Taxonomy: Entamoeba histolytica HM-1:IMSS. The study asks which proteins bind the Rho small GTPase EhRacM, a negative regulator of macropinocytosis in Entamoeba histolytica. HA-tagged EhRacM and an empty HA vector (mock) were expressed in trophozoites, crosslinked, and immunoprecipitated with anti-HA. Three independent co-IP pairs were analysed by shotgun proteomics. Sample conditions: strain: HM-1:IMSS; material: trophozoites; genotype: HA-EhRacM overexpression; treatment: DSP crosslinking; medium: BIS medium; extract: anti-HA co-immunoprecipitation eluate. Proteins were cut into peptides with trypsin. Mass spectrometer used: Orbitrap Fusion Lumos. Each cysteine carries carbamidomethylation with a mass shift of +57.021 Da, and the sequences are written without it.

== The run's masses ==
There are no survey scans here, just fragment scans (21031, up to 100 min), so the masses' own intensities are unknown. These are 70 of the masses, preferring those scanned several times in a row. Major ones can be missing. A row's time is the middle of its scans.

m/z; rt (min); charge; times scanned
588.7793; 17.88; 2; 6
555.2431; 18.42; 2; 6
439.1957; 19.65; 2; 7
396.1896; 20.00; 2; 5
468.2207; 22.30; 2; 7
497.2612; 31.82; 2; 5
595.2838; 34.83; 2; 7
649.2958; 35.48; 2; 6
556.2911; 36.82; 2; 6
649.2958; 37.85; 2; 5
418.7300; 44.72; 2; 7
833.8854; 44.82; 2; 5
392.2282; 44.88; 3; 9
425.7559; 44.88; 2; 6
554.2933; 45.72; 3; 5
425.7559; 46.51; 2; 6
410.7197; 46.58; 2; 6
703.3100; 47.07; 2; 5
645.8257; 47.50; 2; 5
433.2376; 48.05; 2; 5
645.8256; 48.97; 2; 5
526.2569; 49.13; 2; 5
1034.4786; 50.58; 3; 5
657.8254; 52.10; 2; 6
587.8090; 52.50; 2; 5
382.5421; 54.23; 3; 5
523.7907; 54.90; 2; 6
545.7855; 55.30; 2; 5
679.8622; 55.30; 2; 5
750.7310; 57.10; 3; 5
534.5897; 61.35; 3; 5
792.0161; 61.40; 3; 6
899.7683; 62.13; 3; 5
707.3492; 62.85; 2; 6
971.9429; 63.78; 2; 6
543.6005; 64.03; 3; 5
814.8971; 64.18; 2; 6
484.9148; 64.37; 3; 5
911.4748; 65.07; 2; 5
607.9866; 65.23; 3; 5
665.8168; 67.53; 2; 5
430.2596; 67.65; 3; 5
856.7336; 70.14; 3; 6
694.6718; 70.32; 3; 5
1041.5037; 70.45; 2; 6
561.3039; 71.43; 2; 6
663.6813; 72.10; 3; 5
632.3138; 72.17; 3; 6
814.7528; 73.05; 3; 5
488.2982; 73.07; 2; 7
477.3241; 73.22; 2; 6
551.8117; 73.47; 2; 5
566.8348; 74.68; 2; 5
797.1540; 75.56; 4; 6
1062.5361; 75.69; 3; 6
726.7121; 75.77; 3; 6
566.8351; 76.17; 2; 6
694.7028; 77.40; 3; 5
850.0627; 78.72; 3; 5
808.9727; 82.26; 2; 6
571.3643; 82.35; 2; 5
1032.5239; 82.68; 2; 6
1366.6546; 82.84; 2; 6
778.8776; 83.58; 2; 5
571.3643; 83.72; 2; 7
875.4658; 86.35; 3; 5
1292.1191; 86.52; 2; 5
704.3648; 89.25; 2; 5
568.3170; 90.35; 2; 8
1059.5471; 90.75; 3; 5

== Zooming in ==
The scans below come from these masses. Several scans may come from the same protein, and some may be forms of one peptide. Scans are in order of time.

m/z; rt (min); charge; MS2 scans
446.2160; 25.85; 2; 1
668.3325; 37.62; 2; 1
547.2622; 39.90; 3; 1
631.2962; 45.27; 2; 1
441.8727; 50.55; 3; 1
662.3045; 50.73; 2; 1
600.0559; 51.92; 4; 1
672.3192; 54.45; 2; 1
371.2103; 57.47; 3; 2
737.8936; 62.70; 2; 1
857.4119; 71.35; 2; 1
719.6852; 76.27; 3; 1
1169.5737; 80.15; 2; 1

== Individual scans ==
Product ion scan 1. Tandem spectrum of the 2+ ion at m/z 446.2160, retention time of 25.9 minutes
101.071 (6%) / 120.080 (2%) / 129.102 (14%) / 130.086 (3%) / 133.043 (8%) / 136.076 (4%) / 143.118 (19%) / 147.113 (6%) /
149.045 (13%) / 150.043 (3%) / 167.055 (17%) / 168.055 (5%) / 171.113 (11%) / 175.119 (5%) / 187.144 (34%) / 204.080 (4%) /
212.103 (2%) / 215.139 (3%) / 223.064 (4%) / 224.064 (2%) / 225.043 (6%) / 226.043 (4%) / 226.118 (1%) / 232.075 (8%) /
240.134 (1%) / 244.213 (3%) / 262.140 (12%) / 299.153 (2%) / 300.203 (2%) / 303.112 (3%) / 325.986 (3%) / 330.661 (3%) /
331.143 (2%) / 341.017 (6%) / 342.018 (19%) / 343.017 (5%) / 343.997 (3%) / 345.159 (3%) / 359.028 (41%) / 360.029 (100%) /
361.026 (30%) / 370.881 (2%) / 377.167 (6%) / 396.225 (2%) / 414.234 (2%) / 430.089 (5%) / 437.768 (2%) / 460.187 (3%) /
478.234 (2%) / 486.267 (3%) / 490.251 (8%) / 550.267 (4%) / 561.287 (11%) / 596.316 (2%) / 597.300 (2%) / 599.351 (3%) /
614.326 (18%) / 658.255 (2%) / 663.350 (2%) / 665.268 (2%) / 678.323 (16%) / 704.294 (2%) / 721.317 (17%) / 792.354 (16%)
Best hit: VACALDDK 0.99
From: Sec 13 protein, putative (EHI_001050, A0A8U0WPV8)
Peak assignments:
101.071 (6%) "?" / 120.080 (2%) "?" / 129.102 (14%) "y1-H2O" / 130.086 (3%) "y1-NH3" / 133.043 (8%) "imm. C(cam)" / 136.076 (4%) "?" / 143.118 (19%) "a2" / 147.113 (6%) "y1" /
149.045 (13%) "?" / 150.043 (3%) "?" / 167.055 (17%) "?" / 168.055 (5%) "?" / 171.113 (11%) "b2" / 175.119 (5%) "?" / 187.144 (34%) "?" / 204.080 (4%) "?" /
212.103 (2%) "?" / 215.139 (3%) "?" / 223.064 (4%) "?" / 224.064 (2%) "?" / 225.043 (6%) "?" / 226.043 (4%) "?" / 226.118 (1%) "?" / 232.075 (8%) "?" /
240.134 (1%) "?" / 244.213 (3%) "?" / 262.140 (12%) "y2" / 299.153 (2%) "?" / 300.203 (2%) "?" / 303.112 (3%) "internal ACA" / 325.986 (3%) "?" / 330.661 (3%) "?" /
331.143 (2%) "b3" / 341.017 (6%) "?" / 342.018 (19%) "?" / 343.017 (5%) "?" / 343.997 (3%) "?" / 345.159 (3%) "internal CAL" / 359.028 (41%) "?" / 360.029 (100%) "?" /
361.026 (30%) "?" / 370.881 (2%) "?" / 377.167 (6%) "y3" / 396.225 (2%) "?" / 414.234 (2%) "?" / 430.089 (5%) "?" / 437.768 (2%) "?" / 460.187 (3%) "internal CALD" /
478.234 (2%) "?" / 486.267 (3%) "?" / 490.251 (8%) "y4" / 550.267 (4%) "?" / 561.287 (11%) "y5" / 596.316 (2%) "?" / 597.300 (2%) "?" / 599.351 (3%) "?" /
614.326 (18%) "?" / 658.255 (2%) "?" / 663.350 (2%) "?" / 665.268 (2%) "?" / 678.323 (16%) "?" / 704.294 (2%) "y6-NH3" / 721.317 (17%) "y6" / 792.354 (16%) "y7"

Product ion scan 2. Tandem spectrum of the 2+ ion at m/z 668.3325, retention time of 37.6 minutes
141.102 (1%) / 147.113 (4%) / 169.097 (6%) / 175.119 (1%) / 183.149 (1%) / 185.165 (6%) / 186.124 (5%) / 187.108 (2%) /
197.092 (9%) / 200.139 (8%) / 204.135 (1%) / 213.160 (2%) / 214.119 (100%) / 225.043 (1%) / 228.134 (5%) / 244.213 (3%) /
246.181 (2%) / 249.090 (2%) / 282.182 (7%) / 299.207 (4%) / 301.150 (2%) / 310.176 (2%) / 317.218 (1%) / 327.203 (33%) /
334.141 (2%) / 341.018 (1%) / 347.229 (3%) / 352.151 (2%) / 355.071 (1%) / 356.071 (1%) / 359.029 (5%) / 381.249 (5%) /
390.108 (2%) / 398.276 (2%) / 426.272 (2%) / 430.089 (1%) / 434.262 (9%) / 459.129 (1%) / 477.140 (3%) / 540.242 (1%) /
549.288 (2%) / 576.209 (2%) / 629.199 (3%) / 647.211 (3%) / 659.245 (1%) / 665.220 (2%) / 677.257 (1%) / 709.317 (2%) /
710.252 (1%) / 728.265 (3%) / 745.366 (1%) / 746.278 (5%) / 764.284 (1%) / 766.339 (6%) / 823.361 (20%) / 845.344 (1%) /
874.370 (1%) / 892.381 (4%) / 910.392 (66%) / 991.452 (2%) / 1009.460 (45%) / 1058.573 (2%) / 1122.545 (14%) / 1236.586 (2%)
Best hit: VNIVSGGCDSTVK 0.99
From: Sec 13 protein, putative (EHI_001050, A0A8U0WPV8)
Peak assignments:
141.102 (1%) "?" / 147.113 (4%) "y1" / 169.097 (6%) "internal VS-H2O" / 175.119 (1%) "?" / 183.149 (1%) "?" / 185.165 (6%) "internal IV-CO" / 186.124 (5%) "a2" / 187.108 (2%) "internal VS" /
197.092 (9%) "b2-NH3" / 200.139 (8%) "internal NI-CO" / 204.135 (1%) "?" / 213.160 (2%) "internal IV" / 214.119 (100%) "b2" / 225.043 (1%) "?" / 228.134 (5%) "internal NI" / 244.213 (3%) "?" /
246.181 (2%) "y2" / 249.090 (2%) "?" / 282.182 (7%) "?" / 299.207 (4%) "a3" / 301.150 (2%) "internal VSGG" / 310.176 (2%) "b3-NH3" / 317.218 (1%) "?" / 327.203 (33%) "b3" /
334.141 (2%) "?" / 341.018 (1%) "?" / 347.229 (3%) "y3" / 352.151 (2%) "?" / 355.071 (1%) "?" / 356.071 (1%) "?" / 359.029 (5%) "?" / 381.249 (5%) "?" /
390.108 (2%) "internal GGCD" / 398.276 (2%) "a4" / 426.272 (2%) "b4" / 430.089 (1%) "?" / 434.262 (9%) "y4" / 459.129 (1%) "?" / 477.140 (3%) "?" / 540.242 (1%) "?" /
549.288 (2%) "y5" / 576.209 (2%) "?" / 629.199 (3%) "?" / 647.211 (3%) "?" / 659.245 (1%) "?" / 665.220 (2%) "?" / 677.257 (1%) "?" / 709.317 (2%) "y6" /
710.252 (1%) "?" / 728.265 (3%) "?" / 745.366 (1%) "?" / 746.278 (5%) "?" / 764.284 (1%) "?" / 766.339 (6%) "y7" / 823.361 (20%) "y8" / 845.344 (1%) "?" /
874.370 (1%) "?" / 892.381 (4%) "y9-H2O" / 910.392 (66%) "y9" / 991.452 (2%) "y10-H2O" / 1009.460 (45%) "y10" / 1058.573 (2%) "?" / 1122.545 (14%) "y11" / 1236.586 (2%) "y12"

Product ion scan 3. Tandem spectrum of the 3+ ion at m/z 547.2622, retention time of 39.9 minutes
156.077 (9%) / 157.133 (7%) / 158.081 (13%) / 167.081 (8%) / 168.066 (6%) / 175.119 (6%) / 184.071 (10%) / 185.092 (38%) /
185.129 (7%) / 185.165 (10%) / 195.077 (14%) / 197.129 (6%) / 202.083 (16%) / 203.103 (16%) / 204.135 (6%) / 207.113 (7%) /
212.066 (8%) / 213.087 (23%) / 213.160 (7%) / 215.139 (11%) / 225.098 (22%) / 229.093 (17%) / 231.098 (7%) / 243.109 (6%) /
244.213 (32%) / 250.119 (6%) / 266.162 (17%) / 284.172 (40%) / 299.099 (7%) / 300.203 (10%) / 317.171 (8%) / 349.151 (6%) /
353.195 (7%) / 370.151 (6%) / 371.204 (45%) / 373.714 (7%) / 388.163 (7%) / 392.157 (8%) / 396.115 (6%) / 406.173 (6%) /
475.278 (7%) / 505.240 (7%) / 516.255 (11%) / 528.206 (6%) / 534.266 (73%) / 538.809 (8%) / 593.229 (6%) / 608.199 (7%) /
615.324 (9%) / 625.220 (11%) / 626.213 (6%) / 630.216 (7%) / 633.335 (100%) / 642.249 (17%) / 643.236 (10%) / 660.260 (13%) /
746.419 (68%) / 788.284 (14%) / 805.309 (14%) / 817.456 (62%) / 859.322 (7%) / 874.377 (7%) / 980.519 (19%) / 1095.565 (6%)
Best hit: ETSNNNYAIVYSHK 0.99
From: Sec 13 protein, putative (EHI_001050, A0A8U0WPV8)
Peak assignments:
156.077 (9%) "?" / 157.133 (7%) "internal AI-CO" / 158.081 (13%) "?" / 167.081 (8%) "?" / 168.066 (6%) "?" / 175.119 (6%) "?" / 184.071 (10%) "internal SN-H2O" / 185.092 (38%) "?" /
185.129 (7%) "internal AI" / 185.165 (10%) "internal IV-CO" / 195.077 (14%) "?" / 197.129 (6%) "?" / 202.083 (16%) "internal SN" / 203.103 (16%) "a2" / 204.135 (6%) "?" / 207.113 (7%) "?" /
212.066 (8%) "?" / 213.087 (23%) "b2-H2O" / 213.160 (7%) "internal IV" / 215.139 (11%) "?" / 225.098 (22%) "internal SH" / 229.093 (17%) "internal NN" / 231.098 (7%) "b2" / 243.109 (6%) "?" /
244.213 (32%) "?" / 250.119 (6%) "?" / 266.162 (17%) "y2-H2O" / 284.172 (40%) "y2" / 299.099 (7%) "?" / 300.203 (10%) "?" / 317.171 (8%) "y5++" / 349.151 (6%) "internal NYA" /
353.195 (7%) "y3-H2O" / 370.151 (6%) "internal YSH-H2O" / 371.204 (45%) "y3" / 373.714 (7%) "y6++" / 388.163 (7%) "internal YSH" / 392.157 (8%) "internal NNY" / 396.115 (6%) "?" / 406.173 (6%) "?" /
475.278 (7%) "?" / 505.240 (7%) "?" / 516.255 (11%) "y4-H2O" / 528.206 (6%) "b5-H2O" / 534.266 (73%) "y4" / 538.809 (8%) "?" / 593.229 (6%) "?" / 608.199 (7%) "?" /
615.324 (9%) "y5-H2O" / 625.220 (11%) "?" / 626.213 (6%) "?" / 630.216 (7%) "?" / 633.335 (100%) "y5" / 642.249 (17%) "b6-H2O" / 643.236 (10%) "b6-NH3" / 660.260 (13%) "b6" /
746.419 (68%) "y6" / 788.284 (14%) "?" / 805.309 (14%) "b7-H2O" / 817.456 (62%) "y7" / 859.322 (7%) "?" / 874.377 (7%) "?" / 980.519 (19%) "y8" / 1095.565 (6%) "?"

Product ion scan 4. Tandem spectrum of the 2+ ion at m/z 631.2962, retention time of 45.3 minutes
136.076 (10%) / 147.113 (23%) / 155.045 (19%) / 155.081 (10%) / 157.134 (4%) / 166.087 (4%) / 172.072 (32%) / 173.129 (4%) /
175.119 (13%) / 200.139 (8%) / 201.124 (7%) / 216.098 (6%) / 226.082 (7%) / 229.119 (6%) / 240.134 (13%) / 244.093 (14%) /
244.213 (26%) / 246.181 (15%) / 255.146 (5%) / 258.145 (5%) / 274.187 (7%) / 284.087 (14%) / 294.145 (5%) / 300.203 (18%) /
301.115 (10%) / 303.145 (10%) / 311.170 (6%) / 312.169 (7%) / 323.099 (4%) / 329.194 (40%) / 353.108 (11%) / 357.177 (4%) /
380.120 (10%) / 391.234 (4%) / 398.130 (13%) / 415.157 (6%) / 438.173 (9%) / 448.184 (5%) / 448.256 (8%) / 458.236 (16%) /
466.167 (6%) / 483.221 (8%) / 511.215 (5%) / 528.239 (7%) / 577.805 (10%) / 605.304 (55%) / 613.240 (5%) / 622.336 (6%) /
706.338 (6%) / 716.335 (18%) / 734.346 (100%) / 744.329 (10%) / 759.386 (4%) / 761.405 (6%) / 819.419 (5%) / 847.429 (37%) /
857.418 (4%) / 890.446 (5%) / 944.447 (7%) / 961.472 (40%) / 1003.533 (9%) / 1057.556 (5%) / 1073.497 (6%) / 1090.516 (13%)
Best hit: GNENIEFEGPR 0.99
From: Thioredoxin, putative (EHI_170420, C4M7K9)
Peak assignments:
136.076 (10%) "?" / 147.113 (23%) "?" / 155.045 (19%) "b2-NH3" / 155.081 (10%) "internal GP" / 157.134 (4%) "?" / 166.087 (4%) "?" / 172.072 (32%) "b2" / 173.129 (4%) "?" /
175.119 (13%) "y1" / 200.139 (8%) "?" / 201.124 (7%) "?" / 216.098 (6%) "internal NE-CO" / 226.082 (7%) "internal NE-H2O" / 229.119 (6%) "?" / 240.134 (13%) "?" / 244.093 (14%) "internal NE" /
244.213 (26%) "?" / 246.181 (15%) "?" / 255.146 (5%) "y2-NH3" / 258.145 (5%) "?" / 274.187 (7%) "?" / 284.087 (14%) "b3-NH3" / 294.145 (5%) "?" / 300.203 (18%) "?" /
301.115 (10%) "b3" / 303.145 (10%) "?" / 311.170 (6%) "?" / 312.169 (7%) "y3-NH3" / 323.099 (4%) "?" / 329.194 (40%) "y3" / 353.108 (11%) "?" / 357.177 (4%) "internal ENI" /
380.120 (10%) "?" / 391.234 (4%) "?" / 398.130 (13%) "b4-NH3" / 415.157 (6%) "b4" / 438.173 (9%) "?" / 448.184 (5%) "?" / 448.256 (8%) "?" / 458.236 (16%) "y4" /
466.167 (6%) "?" / 483.221 (8%) "?" / 511.215 (5%) "b5-NH3" / 528.239 (7%) "b5" / 577.805 (10%) "?" / 605.304 (55%) "y5" / 613.240 (5%) "?" / 622.336 (6%) "?" /
706.338 (6%) "?" / 716.335 (18%) "y6-H2O" / 734.346 (100%) "y6" / 744.329 (10%) "?" / 759.386 (4%) "?" / 761.405 (6%) "?" / 819.419 (5%) "?" / 847.429 (37%) "y7" /
857.418 (4%) "?" / 890.446 (5%) "?" / 944.447 (7%) "y8-NH3" / 961.472 (40%) "y8" / 1003.533 (9%) "?" / 1057.556 (5%) "?" / 1073.497 (6%) "y9-NH3" / 1090.516 (13%) "y9"

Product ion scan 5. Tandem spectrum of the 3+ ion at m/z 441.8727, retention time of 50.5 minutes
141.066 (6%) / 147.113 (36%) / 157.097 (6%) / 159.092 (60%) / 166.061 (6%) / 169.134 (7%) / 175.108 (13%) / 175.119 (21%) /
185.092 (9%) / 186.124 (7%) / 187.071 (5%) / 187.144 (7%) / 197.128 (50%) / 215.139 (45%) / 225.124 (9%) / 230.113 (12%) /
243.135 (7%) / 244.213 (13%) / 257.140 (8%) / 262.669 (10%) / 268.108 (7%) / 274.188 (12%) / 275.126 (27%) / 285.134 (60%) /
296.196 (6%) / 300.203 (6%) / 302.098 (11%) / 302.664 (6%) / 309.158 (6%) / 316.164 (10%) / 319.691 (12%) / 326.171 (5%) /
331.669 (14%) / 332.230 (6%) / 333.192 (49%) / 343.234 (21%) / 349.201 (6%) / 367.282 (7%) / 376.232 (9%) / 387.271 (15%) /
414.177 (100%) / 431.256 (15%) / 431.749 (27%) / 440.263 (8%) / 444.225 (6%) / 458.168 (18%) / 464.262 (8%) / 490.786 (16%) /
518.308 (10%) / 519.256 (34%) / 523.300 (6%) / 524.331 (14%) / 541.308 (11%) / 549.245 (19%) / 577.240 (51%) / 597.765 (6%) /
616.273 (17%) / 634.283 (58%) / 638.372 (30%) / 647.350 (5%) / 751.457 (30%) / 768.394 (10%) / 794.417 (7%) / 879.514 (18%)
Best hit: FHEYIDGEWK 0.99
From: Sec 13 protein, putative (EHI_001050, A0A8U0WPV8)
Peak assignments:
141.066 (6%) "?" / 147.113 (36%) "y1" / 157.097 (6%) "?" / 159.092 (60%) "imm. W" / 166.061 (6%) "?" / 169.134 (7%) "?" / 175.108 (13%) "?" / 175.119 (21%) "?" /
185.092 (9%) "?" / 186.124 (7%) "?" / 187.071 (5%) "internal GE" / 187.144 (7%) "?" / 197.128 (50%) "?" / 215.139 (45%) "?" / 225.124 (9%) "?" / 230.113 (12%) "?" /
243.135 (7%) "?" / 244.213 (13%) "?" / 257.140 (8%) "a2" / 262.669 (10%) "?" / 268.108 (7%) "?" / 274.188 (12%) "?" / 275.126 (27%) "?" / 285.134 (60%) "b2" /
296.196 (6%) "?" / 300.203 (6%) "?" / 302.098 (11%) "internal DGE" / 302.664 (6%) "?" / 309.158 (6%) "?" / 316.164 (10%) "y2-NH3" / 319.691 (12%) "?" / 326.171 (5%) "?" /
331.669 (14%) "?" / 332.230 (6%) "?" / 333.192 (49%) "y2" / 343.234 (21%) "?" / 349.201 (6%) "?" / 367.282 (7%) "?" / 376.232 (9%) "?" / 387.271 (15%) "?" /
414.177 (100%) "b3" / 431.256 (15%) "?" / 431.749 (27%) "?" / 440.263 (8%) "?" / 444.225 (6%) "y3-H2O" / 458.168 (18%) "?" / 464.262 (8%) "?" / 490.786 (16%) "?" /
518.308 (10%) "?" / 519.256 (34%) "y4" / 523.300 (6%) "?" / 524.331 (14%) "?" / 541.308 (11%) "?" / 549.245 (19%) "a4" / 577.240 (51%) "b4" / 597.765 (6%) "?" /
616.273 (17%) "y5-H2O" / 634.283 (58%) "y5" / 638.372 (30%) "?" / 647.350 (5%) "?" / 751.457 (30%) "?" / 768.394 (10%) "?" / 794.417 (7%) "?" / 879.514 (18%) "?"
Apparently also in the isolation window: ELTTQINHLVR (3+), giving 175.119 [y1] | 243.135 [b2] | 274.188 [y2] | 387.271 [y3] | 524.331 [y4] | 638.372 [y5] | 751.457 [y6] | 879.514 [y7]

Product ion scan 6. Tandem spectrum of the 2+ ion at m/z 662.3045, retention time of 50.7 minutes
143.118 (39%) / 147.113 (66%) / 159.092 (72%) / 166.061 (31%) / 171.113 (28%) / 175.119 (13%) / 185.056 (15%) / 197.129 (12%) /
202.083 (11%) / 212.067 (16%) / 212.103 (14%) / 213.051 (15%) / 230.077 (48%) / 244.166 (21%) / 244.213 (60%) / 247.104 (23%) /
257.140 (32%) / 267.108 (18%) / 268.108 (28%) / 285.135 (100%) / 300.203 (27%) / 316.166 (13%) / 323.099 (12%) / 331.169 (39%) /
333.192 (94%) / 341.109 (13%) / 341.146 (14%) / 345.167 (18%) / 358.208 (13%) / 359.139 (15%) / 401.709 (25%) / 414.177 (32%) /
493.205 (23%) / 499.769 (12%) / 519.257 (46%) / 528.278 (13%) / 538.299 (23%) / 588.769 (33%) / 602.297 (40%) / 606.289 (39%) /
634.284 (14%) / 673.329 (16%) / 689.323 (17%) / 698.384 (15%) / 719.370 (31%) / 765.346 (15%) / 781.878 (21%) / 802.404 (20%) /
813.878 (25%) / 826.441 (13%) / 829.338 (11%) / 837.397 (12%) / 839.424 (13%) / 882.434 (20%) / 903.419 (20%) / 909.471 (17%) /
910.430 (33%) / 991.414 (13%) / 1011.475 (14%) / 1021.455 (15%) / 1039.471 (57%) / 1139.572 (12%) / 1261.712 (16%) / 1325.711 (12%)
Same neutral mass as scan 5, in a different charge state and at about the same time. The peaks in common include scan 5's b2, b3, y1, y2, y4 and y5.
Best hit: FHEYIDGEWK 0.99
From: Sec 13 protein, putative (EHI_001050, A0A8U0WPV8)
Peak assignments:
143.118 (39%) "?" / 147.113 (66%) "y1" / 159.092 (72%) "imm. W" / 166.061 (31%) "?" / 171.113 (28%) "?" / 175.119 (13%) "?" / 185.056 (15%) "?" / 197.129 (12%) "?" /
202.083 (11%) "?" / 212.067 (16%) "?" / 212.103 (14%) "?" / 213.051 (15%) "?" / 230.077 (48%) "?" / 244.166 (21%) "?" / 244.213 (60%) "?" / 247.104 (23%) "?" /
257.140 (32%) "a2" / 267.108 (18%) "?" / 268.108 (28%) "?" / 285.135 (100%) "b2" / 300.203 (27%) "?" / 316.166 (13%) "y2-NH3" / 323.099 (12%) "?" / 331.169 (39%) "?" /
333.192 (94%) "y2" / 341.109 (13%) "?" / 341.146 (14%) "?" / 345.167 (18%) "?" / 358.208 (13%) "?" / 359.139 (15%) "?" / 401.709 (25%) "?" / 414.177 (32%) "b3" /
493.205 (23%) "?" / 499.769 (12%) "?" / 519.257 (46%) "y4" / 528.278 (13%) "?" / 538.299 (23%) "?" / 588.769 (33%) "y9++" / 602.297 (40%) "?" / 606.289 (39%) "?" /
634.284 (14%) "y5" / 673.329 (16%) "?" / 689.323 (17%) "?" / 698.384 (15%) "?" / 719.370 (31%) "?" / 765.346 (15%) "?" / 781.878 (21%) "?" / 802.404 (20%) "?" /
813.878 (25%) "?" / 826.441 (13%) "?" / 829.338 (11%) "?" / 837.397 (12%) "?" / 839.424 (13%) "?" / 882.434 (20%) "?" / 903.419 (20%) "?" / 909.471 (17%) "?" /
910.430 (33%) "y7" / 991.414 (13%) "b8" / 1011.475 (14%) "?" / 1021.455 (15%) "y8-H2O" / 1039.471 (57%) "y8" / 1139.572 (12%) "?" / 1261.712 (16%) "?" / 1325.711 (12%) "?"

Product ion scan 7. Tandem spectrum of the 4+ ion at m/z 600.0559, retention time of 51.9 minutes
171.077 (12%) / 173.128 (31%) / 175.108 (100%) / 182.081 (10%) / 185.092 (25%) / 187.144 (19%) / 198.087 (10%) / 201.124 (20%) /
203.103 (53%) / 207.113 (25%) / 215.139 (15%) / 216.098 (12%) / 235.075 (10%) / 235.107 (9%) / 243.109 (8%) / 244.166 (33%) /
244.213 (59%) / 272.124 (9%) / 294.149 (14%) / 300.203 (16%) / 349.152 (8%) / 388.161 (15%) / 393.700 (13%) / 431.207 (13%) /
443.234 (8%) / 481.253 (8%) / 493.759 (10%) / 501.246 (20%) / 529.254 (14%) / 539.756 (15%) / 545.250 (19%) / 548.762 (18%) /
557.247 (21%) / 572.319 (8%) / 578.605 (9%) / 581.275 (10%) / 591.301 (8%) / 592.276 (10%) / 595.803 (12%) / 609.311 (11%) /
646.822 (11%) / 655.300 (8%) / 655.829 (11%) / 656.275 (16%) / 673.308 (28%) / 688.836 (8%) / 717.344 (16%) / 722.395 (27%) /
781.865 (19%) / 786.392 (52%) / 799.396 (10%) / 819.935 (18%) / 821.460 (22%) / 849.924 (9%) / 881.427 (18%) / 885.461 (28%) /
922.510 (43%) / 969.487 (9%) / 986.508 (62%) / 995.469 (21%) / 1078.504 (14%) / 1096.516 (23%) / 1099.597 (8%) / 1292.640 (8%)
Best hit: TTSFNAHPAGVNTLTVIQNHM[Oxidation]K 0.90
From: Sec 13 protein, putative (EHI_001050, A0A8U0WPV8)
Peak assignments:
171.077 (12%) "?" / 173.128 (31%) "internal TV-CO" / 175.108 (100%) "a2" / 182.081 (10%) "?" / 185.092 (25%) "b2-H2O" / 187.144 (19%) "internal TL-CO" / 198.087 (10%) "internal NT-H2O" / 201.124 (20%) "internal TV" /
203.103 (53%) "b2" / 207.113 (25%) "internal SF-CO" / 215.139 (15%) "internal TL" / 216.098 (12%) "internal NT" / 235.075 (10%) "?" / 235.107 (9%) "internal SF" / 243.109 (8%) "internal QN" / 244.166 (33%) "?" /
244.213 (59%) "?" / 272.124 (9%) "b3-H2O" / 294.149 (14%) "y2" / 300.203 (16%) "?" / 349.152 (8%) "internal SFN" / 388.161 (15%) "?" / 393.700 (13%) "y6++" / 431.207 (13%) "y3" /
443.234 (8%) "y7++" / 481.253 (8%) "y4-CH4SO" / 493.759 (10%) "y8++" / 501.246 (20%) "?" / 529.254 (14%) "?" / 539.756 (15%) "?" / 545.250 (19%) "y4" / 548.762 (18%) "?" /
557.247 (21%) "?" / 572.319 (8%) "?" / 578.605 (9%) "?" / 581.275 (10%) "?" / 591.301 (8%) "?" / 592.276 (10%) "?" / 595.803 (12%) "prec-NH3++++" / 609.311 (11%) "y5-CH4SO" /
646.822 (11%) "?" / 655.300 (8%) "?" / 655.829 (11%) "?" / 656.275 (16%) "y5-NH3" / 673.308 (28%) "y5" / 688.836 (8%) "?" / 717.344 (16%) "?" / 722.395 (27%) "y6-CH4SO" /
781.865 (19%) "?" / 786.392 (52%) "y6" / 799.396 (10%) "?" / 819.935 (18%) "y15++" / 821.460 (22%) "y7-CH4SO" / 849.924 (9%) "?" / 881.427 (18%) "?" / 885.461 (28%) "y7" /
922.510 (43%) "y8-CH4SO" / 969.487 (9%) "y8-NH3" / 986.508 (62%) "y8" / 995.469 (21%) "?" / 1078.504 (14%) "?" / 1096.516 (23%) "?" / 1099.597 (8%) "y9" / 1292.640 (8%) "?"

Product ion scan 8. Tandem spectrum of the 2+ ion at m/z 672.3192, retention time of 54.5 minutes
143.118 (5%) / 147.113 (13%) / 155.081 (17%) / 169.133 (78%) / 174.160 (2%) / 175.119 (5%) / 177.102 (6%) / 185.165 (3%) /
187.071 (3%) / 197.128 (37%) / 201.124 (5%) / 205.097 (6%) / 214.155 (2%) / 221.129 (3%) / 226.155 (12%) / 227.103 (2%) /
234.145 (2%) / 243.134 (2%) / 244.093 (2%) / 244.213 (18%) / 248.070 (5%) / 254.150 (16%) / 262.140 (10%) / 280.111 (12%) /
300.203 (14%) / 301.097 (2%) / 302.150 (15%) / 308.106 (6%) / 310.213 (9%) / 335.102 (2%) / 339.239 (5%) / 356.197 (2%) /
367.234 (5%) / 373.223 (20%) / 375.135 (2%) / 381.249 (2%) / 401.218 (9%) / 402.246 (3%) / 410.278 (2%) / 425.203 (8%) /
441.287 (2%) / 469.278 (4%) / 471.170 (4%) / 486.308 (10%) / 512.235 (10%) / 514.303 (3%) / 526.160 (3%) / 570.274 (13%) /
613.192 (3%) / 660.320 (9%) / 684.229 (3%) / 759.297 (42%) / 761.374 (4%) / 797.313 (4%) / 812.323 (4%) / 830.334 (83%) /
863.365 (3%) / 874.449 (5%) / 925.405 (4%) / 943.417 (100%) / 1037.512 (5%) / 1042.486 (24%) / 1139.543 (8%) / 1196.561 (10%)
Best hit: FGPVLASCSYDK 0.99
From: Sec 13 protein, putative (EHI_001050, A0A8U0WPV8)
Peak assignments:
143.118 (5%) "?" / 147.113 (13%) "y1" / 155.081 (17%) "internal GP" / 169.133 (78%) "internal PV-CO" / 174.160 (2%) "?" / 175.119 (5%) "?" / 177.102 (6%) "a2" / 185.165 (3%) "?" /
187.071 (3%) "?" / 197.128 (37%) "internal PV" / 201.124 (5%) "?" / 205.097 (6%) "b2" / 214.155 (2%) "?" / 221.129 (3%) "?" / 226.155 (12%) "?" / 227.103 (2%) "?" /
234.145 (2%) "?" / 243.134 (2%) "?" / 244.093 (2%) "?" / 244.213 (18%) "?" / 248.070 (5%) "internal SC" / 254.150 (16%) "internal GPV" / 262.140 (10%) "y2" / 280.111 (12%) "?" /
300.203 (14%) "?" / 301.097 (2%) "?" / 302.150 (15%) "b3" / 308.106 (6%) "?" / 310.213 (9%) "internal PVL" / 335.102 (2%) "internal SCS" / 339.239 (5%) "?" / 356.197 (2%) "?" /
367.234 (5%) "internal GPVL" / 373.223 (20%) "a4" / 375.135 (2%) "?" / 381.249 (2%) "internal PVLA" / 401.218 (9%) "b4" / 402.246 (3%) "?" / 410.278 (2%) "?" / 425.203 (8%) "y3" /
441.287 (2%) "?" / 469.278 (4%) "?" / 471.170 (4%) "?" / 486.308 (10%) "a5" / 512.235 (10%) "y4" / 514.303 (3%) "b5" / 526.160 (3%) "internal CSYD" / 570.274 (13%) "y10++" /
613.192 (3%) "?" / 660.320 (9%) "?" / 684.229 (3%) "?" / 759.297 (42%) "y6" / 761.374 (4%) "?" / 797.313 (4%) "?" / 812.323 (4%) "y7-H2O" / 830.334 (83%) "y7" /
863.365 (3%) "?" / 874.449 (5%) "?" / 925.405 (4%) "y8-H2O" / 943.417 (100%) "y8" / 1037.512 (5%) "?" / 1042.486 (24%) "y9" / 1139.543 (8%) "y10" / 1196.561 (10%) "y11"
Apparently also in the isolation window: CFYLTPEESAK (2+), giving 308.106 [b2] | 471.170 [b3] | 660.320 [y6] | 874.449 [y8] | 1037.512 [y9]

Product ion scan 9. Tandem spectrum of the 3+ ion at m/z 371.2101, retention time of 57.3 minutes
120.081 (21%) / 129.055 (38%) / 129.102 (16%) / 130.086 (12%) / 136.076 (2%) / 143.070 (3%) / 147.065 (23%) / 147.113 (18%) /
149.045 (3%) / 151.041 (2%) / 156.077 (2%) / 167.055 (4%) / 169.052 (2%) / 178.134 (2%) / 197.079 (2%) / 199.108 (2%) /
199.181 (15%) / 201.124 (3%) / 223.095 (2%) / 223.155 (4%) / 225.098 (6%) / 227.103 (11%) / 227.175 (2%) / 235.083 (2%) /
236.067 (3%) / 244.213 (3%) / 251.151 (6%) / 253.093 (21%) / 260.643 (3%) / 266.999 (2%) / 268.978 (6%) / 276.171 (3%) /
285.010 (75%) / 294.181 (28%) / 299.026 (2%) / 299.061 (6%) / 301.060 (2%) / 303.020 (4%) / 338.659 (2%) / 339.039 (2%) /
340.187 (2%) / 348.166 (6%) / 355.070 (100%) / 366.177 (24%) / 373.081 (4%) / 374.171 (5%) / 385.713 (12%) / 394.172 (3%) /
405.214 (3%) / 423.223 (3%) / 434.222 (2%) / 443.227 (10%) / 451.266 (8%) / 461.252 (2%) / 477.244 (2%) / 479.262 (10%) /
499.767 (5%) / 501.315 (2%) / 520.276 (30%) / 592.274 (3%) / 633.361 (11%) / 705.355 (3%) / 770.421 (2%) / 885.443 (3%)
Best hit: LIDHLPEFK 0.99
From: Sec 13 protein, putative (EHI_001050, A0A8U0WPV8)
Peak assignments:
120.081 (21%) "imm. F" / 129.055 (38%) "?" / 129.102 (16%) "y1-H2O" / 130.086 (12%) "y1-NH3" / 136.076 (2%) "?" / 143.070 (3%) "?" / 147.065 (23%) "?" / 147.113 (18%) "y1" /
149.045 (3%) "?" / 151.041 (2%) "?" / 156.077 (2%) "?" / 167.055 (4%) "?" / 169.052 (2%) "?" / 178.134 (2%) "?" / 197.079 (2%) "?" / 199.108 (2%) "?" /
199.181 (15%) "a2" / 201.124 (3%) "?" / 223.095 (2%) "?" / 223.155 (4%) "?" / 225.098 (6%) "?" / 227.103 (11%) "?" / 227.175 (2%) "b2" / 235.083 (2%) "?" /
236.067 (3%) "?" / 244.213 (3%) "?" / 251.151 (6%) "?" / 253.093 (21%) "?" / 260.643 (3%) "y4++" / 266.999 (2%) "?" / 268.978 (6%) "?" / 276.171 (3%) "y2-H2O" /
285.010 (75%) "?" / 294.181 (28%) "y2" / 299.026 (2%) "?" / 299.061 (6%) "?" / 301.060 (2%) "?" / 303.020 (4%) "?" / 338.659 (2%) "?" / 339.039 (2%) "?" /
340.187 (2%) "internal LPE" / 348.166 (6%) "?" / 355.070 (100%) "?" / 366.177 (24%) "internal IDH" / 373.081 (4%) "?" / 374.171 (5%) "internal PEF" / 385.713 (12%) "y6++" / 394.172 (3%) "?" /
405.214 (3%) "y3-H2O" / 423.223 (3%) "y3" / 434.222 (2%) "y7-H2O++" / 443.227 (10%) "y7++" / 451.266 (8%) "a4" / 461.252 (2%) "b4-H2O" / 477.244 (2%) "internal HLPE" / 479.262 (10%) "b4" /
499.767 (5%) "y8++" / 501.315 (2%) "?" / 520.276 (30%) "y4" / 592.274 (3%) "?" / 633.361 (11%) "y5" / 705.355 (3%) "?" / 770.421 (2%) "y6" / 885.443 (3%) "y7"

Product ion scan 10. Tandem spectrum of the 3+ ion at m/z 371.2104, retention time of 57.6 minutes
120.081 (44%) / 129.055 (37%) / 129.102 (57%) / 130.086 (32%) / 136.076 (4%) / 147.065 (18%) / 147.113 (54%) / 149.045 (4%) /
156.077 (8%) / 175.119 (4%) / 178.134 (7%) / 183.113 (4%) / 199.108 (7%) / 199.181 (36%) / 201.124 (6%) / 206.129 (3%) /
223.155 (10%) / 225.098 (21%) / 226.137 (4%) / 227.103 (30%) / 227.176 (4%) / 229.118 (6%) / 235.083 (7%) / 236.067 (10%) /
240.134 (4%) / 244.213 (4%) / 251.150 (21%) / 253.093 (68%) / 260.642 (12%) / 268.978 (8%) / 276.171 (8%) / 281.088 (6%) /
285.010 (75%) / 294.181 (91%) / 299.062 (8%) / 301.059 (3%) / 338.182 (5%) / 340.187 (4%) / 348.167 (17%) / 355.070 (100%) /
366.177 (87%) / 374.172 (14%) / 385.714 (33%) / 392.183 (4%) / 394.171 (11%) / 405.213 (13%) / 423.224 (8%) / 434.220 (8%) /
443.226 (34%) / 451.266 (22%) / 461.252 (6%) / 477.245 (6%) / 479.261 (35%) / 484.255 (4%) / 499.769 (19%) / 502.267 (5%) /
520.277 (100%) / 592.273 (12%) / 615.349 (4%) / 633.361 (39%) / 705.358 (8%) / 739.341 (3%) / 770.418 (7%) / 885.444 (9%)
Same precursor as scan 9 and at about the same time. The peaks in common include scan 9's y4, y4++, y5, y6, y6++, y7, y7++ and y8++.
Best hit: LIDHLPEFK 0.99
From: Sec 13 protein, putative (EHI_001050, A0A8U0WPV8)
Peak assignments:
120.081 (44%) "imm. F" / 129.055 (37%) "?" / 129.102 (57%) "y1-H2O" / 130.086 (32%) "y1-NH3" / 136.076 (4%) "?" / 147.065 (18%) "?" / 147.113 (54%) "y1" / 149.045 (4%) "?" /
156.077 (8%) "?" / 175.119 (4%) "?" / 178.134 (7%) "?" / 183.113 (4%) "?" / 199.108 (7%) "internal PE-CO" / 199.181 (36%) "a2" / 201.124 (6%) "internal ID-CO" / 206.129 (3%) "?" /
223.155 (10%) "internal HL-CO" / 225.098 (21%) "internal DH-CO" / 226.137 (4%) "?" / 227.103 (30%) "internal PE" / 227.176 (4%) "b2" / 229.118 (6%) "internal ID" / 235.083 (7%) "?" / 236.067 (10%) "?" /
240.134 (4%) "b4++" / 244.213 (4%) "?" / 251.150 (21%) "internal HL" / 253.093 (68%) "internal DH" / 260.642 (12%) "y4++" / 268.978 (8%) "?" / 276.171 (8%) "y2-H2O" / 281.088 (6%) "?" /
285.010 (75%) "?" / 294.181 (91%) "y2" / 299.062 (8%) "?" / 301.059 (3%) "?" / 338.182 (5%) "?" / 340.187 (4%) "internal LPE" / 348.167 (17%) "?" / 355.070 (100%) "?" /
366.177 (87%) "internal IDH" / 374.172 (14%) "internal PEF" / 385.714 (33%) "y6++" / 392.183 (4%) "?" / 394.171 (11%) "?" / 405.213 (13%) "y3-H2O" / 423.224 (8%) "y3" / 434.220 (8%) "y7-H2O++" /
443.226 (34%) "y7++" / 451.266 (22%) "a4" / 461.252 (6%) "b4-H2O" / 477.245 (6%) "internal HLPE" / 479.261 (35%) "b4" / 484.255 (4%) "?" / 499.769 (19%) "y8++" / 502.267 (5%) "y4-H2O" /
520.277 (100%) "y4" / 592.273 (12%) "?" / 615.349 (4%) "y5-H2O" / 633.361 (39%) "y5" / 705.358 (8%) "?" / 739.341 (3%) "?" / 770.418 (7%) "y6" / 885.444 (9%) "y7"

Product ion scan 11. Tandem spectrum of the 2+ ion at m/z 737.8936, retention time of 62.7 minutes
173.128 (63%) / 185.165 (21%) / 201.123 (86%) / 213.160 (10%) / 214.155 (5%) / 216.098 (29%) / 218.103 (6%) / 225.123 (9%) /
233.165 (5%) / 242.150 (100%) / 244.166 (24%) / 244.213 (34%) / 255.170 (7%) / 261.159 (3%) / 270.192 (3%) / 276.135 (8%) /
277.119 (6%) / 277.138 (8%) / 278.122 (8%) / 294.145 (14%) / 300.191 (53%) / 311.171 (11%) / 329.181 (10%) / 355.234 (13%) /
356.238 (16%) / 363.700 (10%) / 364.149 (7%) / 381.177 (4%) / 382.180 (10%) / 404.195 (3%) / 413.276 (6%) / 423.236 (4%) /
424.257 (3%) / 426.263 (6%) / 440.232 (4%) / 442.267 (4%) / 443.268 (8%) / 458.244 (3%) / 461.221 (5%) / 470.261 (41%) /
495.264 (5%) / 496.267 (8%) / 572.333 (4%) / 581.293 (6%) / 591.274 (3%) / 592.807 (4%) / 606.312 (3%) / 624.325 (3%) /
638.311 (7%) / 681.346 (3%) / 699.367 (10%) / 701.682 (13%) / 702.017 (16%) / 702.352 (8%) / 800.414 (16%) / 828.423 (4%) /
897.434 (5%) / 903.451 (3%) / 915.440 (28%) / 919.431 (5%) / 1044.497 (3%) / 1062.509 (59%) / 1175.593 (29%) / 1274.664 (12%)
Best hit: SIVIFDTTQPEPK 0.99
From: Sec 13 protein, putative (EHI_001050, A0A8U0WPV8)
Peak assignments:
173.128 (63%) "a2" / 185.165 (21%) "internal IV-CO" / 201.123 (86%) "b2" / 213.160 (10%) "internal IV" / 214.155 (5%) "?" / 216.098 (29%) "?" / 218.103 (6%) "?" / 225.123 (9%) "?" /
233.165 (5%) "internal IF-CO" / 242.150 (100%) "?" / 244.166 (24%) "y2" / 244.213 (34%) "?" / 255.170 (7%) "?" / 261.159 (3%) "internal IF" / 270.192 (3%) "?" / 276.135 (8%) "?" /
277.119 (6%) "?" / 277.138 (8%) "?" / 278.122 (8%) "?" / 294.145 (14%) "?" / 300.191 (53%) "b3" / 311.171 (11%) "?" / 329.181 (10%) "?" / 355.234 (13%) "?" /
356.238 (16%) "?" / 363.700 (10%) "?" / 364.149 (7%) "internal FDT" / 381.177 (4%) "?" / 382.180 (10%) "?" / 404.195 (3%) "?" / 413.276 (6%) "b4" / 423.236 (4%) "?" /
424.257 (3%) "?" / 426.263 (6%) "?" / 440.232 (4%) "?" / 442.267 (4%) "?" / 443.268 (8%) "?" / 458.244 (3%) "?" / 461.221 (5%) "?" / 470.261 (41%) "y4" /
495.264 (5%) "?" / 496.267 (8%) "?" / 572.333 (4%) "?" / 581.293 (6%) "y5-NH3" / 591.274 (3%) "?" / 592.807 (4%) "?" / 606.312 (3%) "?" / 624.325 (3%) "?" /
638.311 (7%) "?" / 681.346 (3%) "?" / 699.367 (10%) "y6" / 701.682 (13%) "?" / 702.017 (16%) "?" / 702.352 (8%) "?" / 800.414 (16%) "y7" / 828.423 (4%) "?" /
897.434 (5%) "y8-H2O" / 903.451 (3%) "?" / 915.440 (28%) "y8" / 919.431 (5%) "?" / 1044.497 (3%) "y9-H2O" / 1062.509 (59%) "y9" / 1175.593 (29%) "y10" / 1274.664 (12%) "y11"

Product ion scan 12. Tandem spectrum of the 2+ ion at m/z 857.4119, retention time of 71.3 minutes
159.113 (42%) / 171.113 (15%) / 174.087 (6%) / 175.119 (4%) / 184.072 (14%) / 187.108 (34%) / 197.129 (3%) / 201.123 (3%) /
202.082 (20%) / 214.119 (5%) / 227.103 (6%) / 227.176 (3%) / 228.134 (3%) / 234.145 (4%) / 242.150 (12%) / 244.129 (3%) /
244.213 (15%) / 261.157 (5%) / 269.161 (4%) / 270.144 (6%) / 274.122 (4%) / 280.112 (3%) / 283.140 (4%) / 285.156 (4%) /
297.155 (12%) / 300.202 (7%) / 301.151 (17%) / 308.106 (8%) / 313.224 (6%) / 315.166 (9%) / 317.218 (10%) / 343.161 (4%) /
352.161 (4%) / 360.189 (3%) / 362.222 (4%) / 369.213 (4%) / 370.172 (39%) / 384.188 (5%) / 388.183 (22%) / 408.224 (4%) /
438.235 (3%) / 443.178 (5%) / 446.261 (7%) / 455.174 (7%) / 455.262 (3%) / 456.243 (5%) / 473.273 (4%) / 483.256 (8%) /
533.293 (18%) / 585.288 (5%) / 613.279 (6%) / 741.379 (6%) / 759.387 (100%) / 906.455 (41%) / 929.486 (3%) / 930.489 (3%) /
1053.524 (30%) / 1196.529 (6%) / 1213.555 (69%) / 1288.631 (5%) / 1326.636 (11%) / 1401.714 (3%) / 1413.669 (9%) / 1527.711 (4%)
Best hit: SVNSICFFPESEGLK 0.99
From: Sec 13 protein, putative (EHI_001050, A0A8U0WPV8)
Peak assignments:
159.113 (42%) "a2" / 171.113 (15%) "internal GL" / 174.087 (6%) "internal NS-CO" / 175.119 (4%) "?" / 184.072 (14%) "internal NS-H2O" / 187.108 (34%) "b2" / 197.129 (3%) "?" / 201.123 (3%) "internal SI" /
202.082 (20%) "internal NS" / 214.119 (5%) "internal VN" / 227.103 (6%) "internal PE" / 227.176 (3%) "?" / 228.134 (3%) "?" / 234.145 (4%) "?" / 242.150 (12%) "?" / 244.129 (3%) "?" /
244.213 (15%) "?" / 261.157 (5%) "?" / 269.161 (4%) "?" / 270.144 (6%) "?" / 274.122 (4%) "internal IC" / 280.112 (3%) "internal CF-CO" / 283.140 (4%) "b3-H2O" / 285.156 (4%) "?" /
297.155 (12%) "internal NSI-H2O" / 300.202 (7%) "?" / 301.151 (17%) "b3" / 308.106 (8%) "internal CF" / 313.224 (6%) "?" / 315.166 (9%) "internal NSI" / 317.218 (10%) "y3" / 343.161 (4%) "?" /
352.161 (4%) "?" / 360.189 (3%) "a4" / 362.222 (4%) "?" / 369.213 (4%) "?" / 370.172 (39%) "b4-H2O" / 384.188 (5%) "?" / 388.183 (22%) "b4" / 408.224 (4%) "?" /
438.235 (3%) "?" / 443.178 (5%) "internal PESE" / 446.261 (7%) "y4" / 455.174 (7%) "internal CFF" / 455.262 (3%) "?" / 456.243 (5%) "?" / 473.273 (4%) "?" / 483.256 (8%) "b5-H2O" /
533.293 (18%) "y5" / 585.288 (5%) "?" / 613.279 (6%) "internal PESEGL" / 741.379 (6%) "y7-H2O" / 759.387 (100%) "y7" / 906.455 (41%) "y8" / 929.486 (3%) "?" / 930.489 (3%) "?" /
1053.524 (30%) "y9" / 1196.529 (6%) "y10-NH3" / 1213.555 (69%) "y10" / 1288.631 (5%) "?" / 1326.636 (11%) "y11" / 1401.714 (3%) "?" / 1413.669 (9%) "y12" / 1527.711 (4%) "y13"

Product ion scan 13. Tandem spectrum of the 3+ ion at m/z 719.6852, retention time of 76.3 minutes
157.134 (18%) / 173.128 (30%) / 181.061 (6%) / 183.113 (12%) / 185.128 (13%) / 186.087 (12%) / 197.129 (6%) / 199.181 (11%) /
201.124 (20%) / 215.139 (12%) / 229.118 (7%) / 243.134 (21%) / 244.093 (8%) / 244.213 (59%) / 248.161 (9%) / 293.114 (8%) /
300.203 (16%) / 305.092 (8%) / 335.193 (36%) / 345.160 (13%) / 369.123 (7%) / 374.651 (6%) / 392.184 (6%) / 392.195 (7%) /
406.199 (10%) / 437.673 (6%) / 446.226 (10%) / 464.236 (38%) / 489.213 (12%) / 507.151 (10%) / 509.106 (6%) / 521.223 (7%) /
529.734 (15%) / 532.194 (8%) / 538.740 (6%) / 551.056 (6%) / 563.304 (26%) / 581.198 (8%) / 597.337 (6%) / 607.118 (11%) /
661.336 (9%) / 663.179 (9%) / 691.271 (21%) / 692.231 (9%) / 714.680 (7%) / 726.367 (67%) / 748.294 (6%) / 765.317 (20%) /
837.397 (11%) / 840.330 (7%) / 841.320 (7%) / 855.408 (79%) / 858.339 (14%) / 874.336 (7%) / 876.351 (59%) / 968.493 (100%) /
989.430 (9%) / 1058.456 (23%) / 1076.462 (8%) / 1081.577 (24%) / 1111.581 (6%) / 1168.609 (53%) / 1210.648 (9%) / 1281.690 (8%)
Best hit: LACGSSDGQISIIEYVESTK 0.99
From: Sec 13 protein, putative (EHI_001050, A0A8U0WPV8)
Peak assignments:
157.134 (18%) "a2" / 173.128 (30%) "internal IS-CO" / 181.061 (6%) "?" / 183.113 (12%) "internal IS-H2O" / 185.128 (13%) "b2" / 186.087 (12%) "internal GQ" / 197.129 (6%) "?" / 199.181 (11%) "?" /
201.124 (20%) "internal IS" / 215.139 (12%) "internal IE-CO" / 229.118 (7%) "internal VE" / 243.134 (21%) "internal IE" / 244.093 (8%) "?" / 244.213 (59%) "?" / 248.161 (9%) "y2" / 293.114 (8%) "internal EY" /
300.203 (16%) "?" / 305.092 (8%) "internal CGS" / 335.193 (36%) "y3" / 345.160 (13%) "b3" / 369.123 (7%) "?" / 374.651 (6%) "?" / 392.184 (6%) "internal EYV" / 392.195 (7%) "?" /
406.199 (10%) "internal IEY" / 437.673 (6%) "?" / 446.226 (10%) "y4-H2O" / 464.236 (38%) "y4" / 489.213 (12%) "b5" / 507.151 (10%) "?" / 509.106 (6%) "?" / 521.223 (7%) "internal EYVE" /
529.734 (15%) "?" / 532.194 (8%) "?" / 538.740 (6%) "?" / 551.056 (6%) "?" / 563.304 (26%) "y5" / 581.198 (8%) "?" / 597.337 (6%) "?" / 607.118 (11%) "?" /
661.336 (9%) "?" / 663.179 (9%) "?" / 691.271 (21%) "b7" / 692.231 (9%) "?" / 714.680 (7%) "?" / 726.367 (67%) "y6" / 748.294 (6%) "b8" / 765.317 (20%) "?" /
837.397 (11%) "y7-H2O" / 840.330 (7%) "?" / 841.320 (7%) "?" / 855.408 (79%) "y7" / 858.339 (14%) "b9-H2O" / 874.336 (7%) "?" / 876.351 (59%) "b9" / 968.493 (100%) "y8" /
989.430 (9%) "b10" / 1058.456 (23%) "b11-H2O" / 1076.462 (8%) "b11" / 1081.577 (24%) "y9" / 1111.581 (6%) "?" / 1168.609 (53%) "y10" / 1210.648 (9%) "?" / 1281.690 (8%) "y11"

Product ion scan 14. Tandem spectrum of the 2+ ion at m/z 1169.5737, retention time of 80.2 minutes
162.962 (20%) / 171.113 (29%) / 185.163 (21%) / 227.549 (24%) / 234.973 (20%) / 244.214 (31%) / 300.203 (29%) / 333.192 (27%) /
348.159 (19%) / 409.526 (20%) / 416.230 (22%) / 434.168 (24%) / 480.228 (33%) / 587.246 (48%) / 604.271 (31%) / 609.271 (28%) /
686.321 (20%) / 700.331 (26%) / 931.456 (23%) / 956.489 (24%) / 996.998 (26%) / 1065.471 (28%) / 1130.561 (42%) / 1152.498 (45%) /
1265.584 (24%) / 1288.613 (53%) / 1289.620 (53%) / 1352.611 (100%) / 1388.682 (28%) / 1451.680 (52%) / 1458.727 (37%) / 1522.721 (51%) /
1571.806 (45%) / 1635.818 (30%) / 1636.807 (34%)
Best hit: VAFNGDVLAVSLSNNEVEM[Oxidation]WK 0.99
From: Sec 13 protein, putative (EHI_001050, A0A8U0WPV8)
Peak assignments:
162.962 (20%) "?" / 171.113 (29%) "b2" / 185.163 (21%) "?" / 227.549 (24%) "?" / 234.973 (20%) "?" / 244.214 (31%) "?" / 300.203 (29%) "?" / 333.192 (27%) "y2" /
348.159 (19%) "?" / 409.526 (20%) "?" / 416.230 (22%) "y3-CH4SO" / 434.168 (24%) "internal FNGD" / 480.228 (33%) "y3" / 587.246 (48%) "b6-NH3" / 604.271 (31%) "b6" / 609.271 (28%) "y4" /
686.321 (20%) "b7-NH3" / 700.331 (26%) "?" / 931.456 (23%) "?" / 956.489 (24%) "?" / 996.998 (26%) "?" / 1065.471 (28%) "y8" / 1130.561 (42%) "?" / 1152.498 (45%) "y9" /
1265.584 (24%) "y10" / 1288.613 (53%) "y11-CH4SO" / 1289.620 (53%) "y11-CH4SO isotope" / 1352.611 (100%) "y11" / 1388.682 (28%) "?" / 1451.680 (52%) "y12" / 1458.727 (37%) "y13-CH4SO" / 1522.721 (51%) "y13" /
1571.806 (45%) "y14-CH4SO" / 1635.818 (30%) "y14" / 1636.807 (34%) "?"

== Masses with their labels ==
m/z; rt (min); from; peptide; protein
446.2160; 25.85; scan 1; VACALDDK; Sec 13 protein, putative (A0A8U0WPV8)
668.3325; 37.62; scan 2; VNIVSGGCDSTVK; Sec 13 protein, putative (A0A8U0WPV8)
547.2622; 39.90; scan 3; ETSNNNYAIVYSHK; Sec 13 protein, putative (A0A8U0WPV8)
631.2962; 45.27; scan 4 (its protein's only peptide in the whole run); GNENIEFEGPR; Thioredoxin, putative (C4M7K9) (rests on one peptide)
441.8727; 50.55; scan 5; FHEYIDGEWK; Sec 13 protein, putative (A0A8U0WPV8)
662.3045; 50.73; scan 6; FHEYIDGEWK; Sec 13 protein, putative (A0A8U0WPV8)
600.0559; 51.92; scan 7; TTSFNAHPAGVNTLTVIQNHM[Oxidation]K; Sec 13 protein, putative (A0A8U0WPV8)
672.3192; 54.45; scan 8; FGPVLASCSYDK; Sec 13 protein, putative (A0A8U0WPV8)
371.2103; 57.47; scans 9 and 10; LIDHLPEFK; Sec 13 protein, putative (A0A8U0WPV8)
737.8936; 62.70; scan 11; SIVIFDTTQPEPK; Sec 13 protein, putative (A0A8U0WPV8)
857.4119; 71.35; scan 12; SVNSICFFPESEGLK; Sec 13 protein, putative (A0A8U0WPV8)
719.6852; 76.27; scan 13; LACGSSDGQISIIEYVESTK; Sec 13 protein, putative (A0A8U0WPV8)
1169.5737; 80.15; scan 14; VAFNGDVLAVSLSNNEVEM[Oxidation]WK; Sec 13 protein, putative (A0A8U0WPV8)

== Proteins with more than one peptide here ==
- Scans 1, 2, 3, 5, 6, 7, 8, 9, 10, 11, 12, 13 and 14: 11 peptides of Sec 13 protein, putative (EHI_001050, A0A8U0WPV8). These scans cover residues 10-30, 52-63, 70-83, 88-122, 126-170, 217-225 and 231-251 of its 261 residues.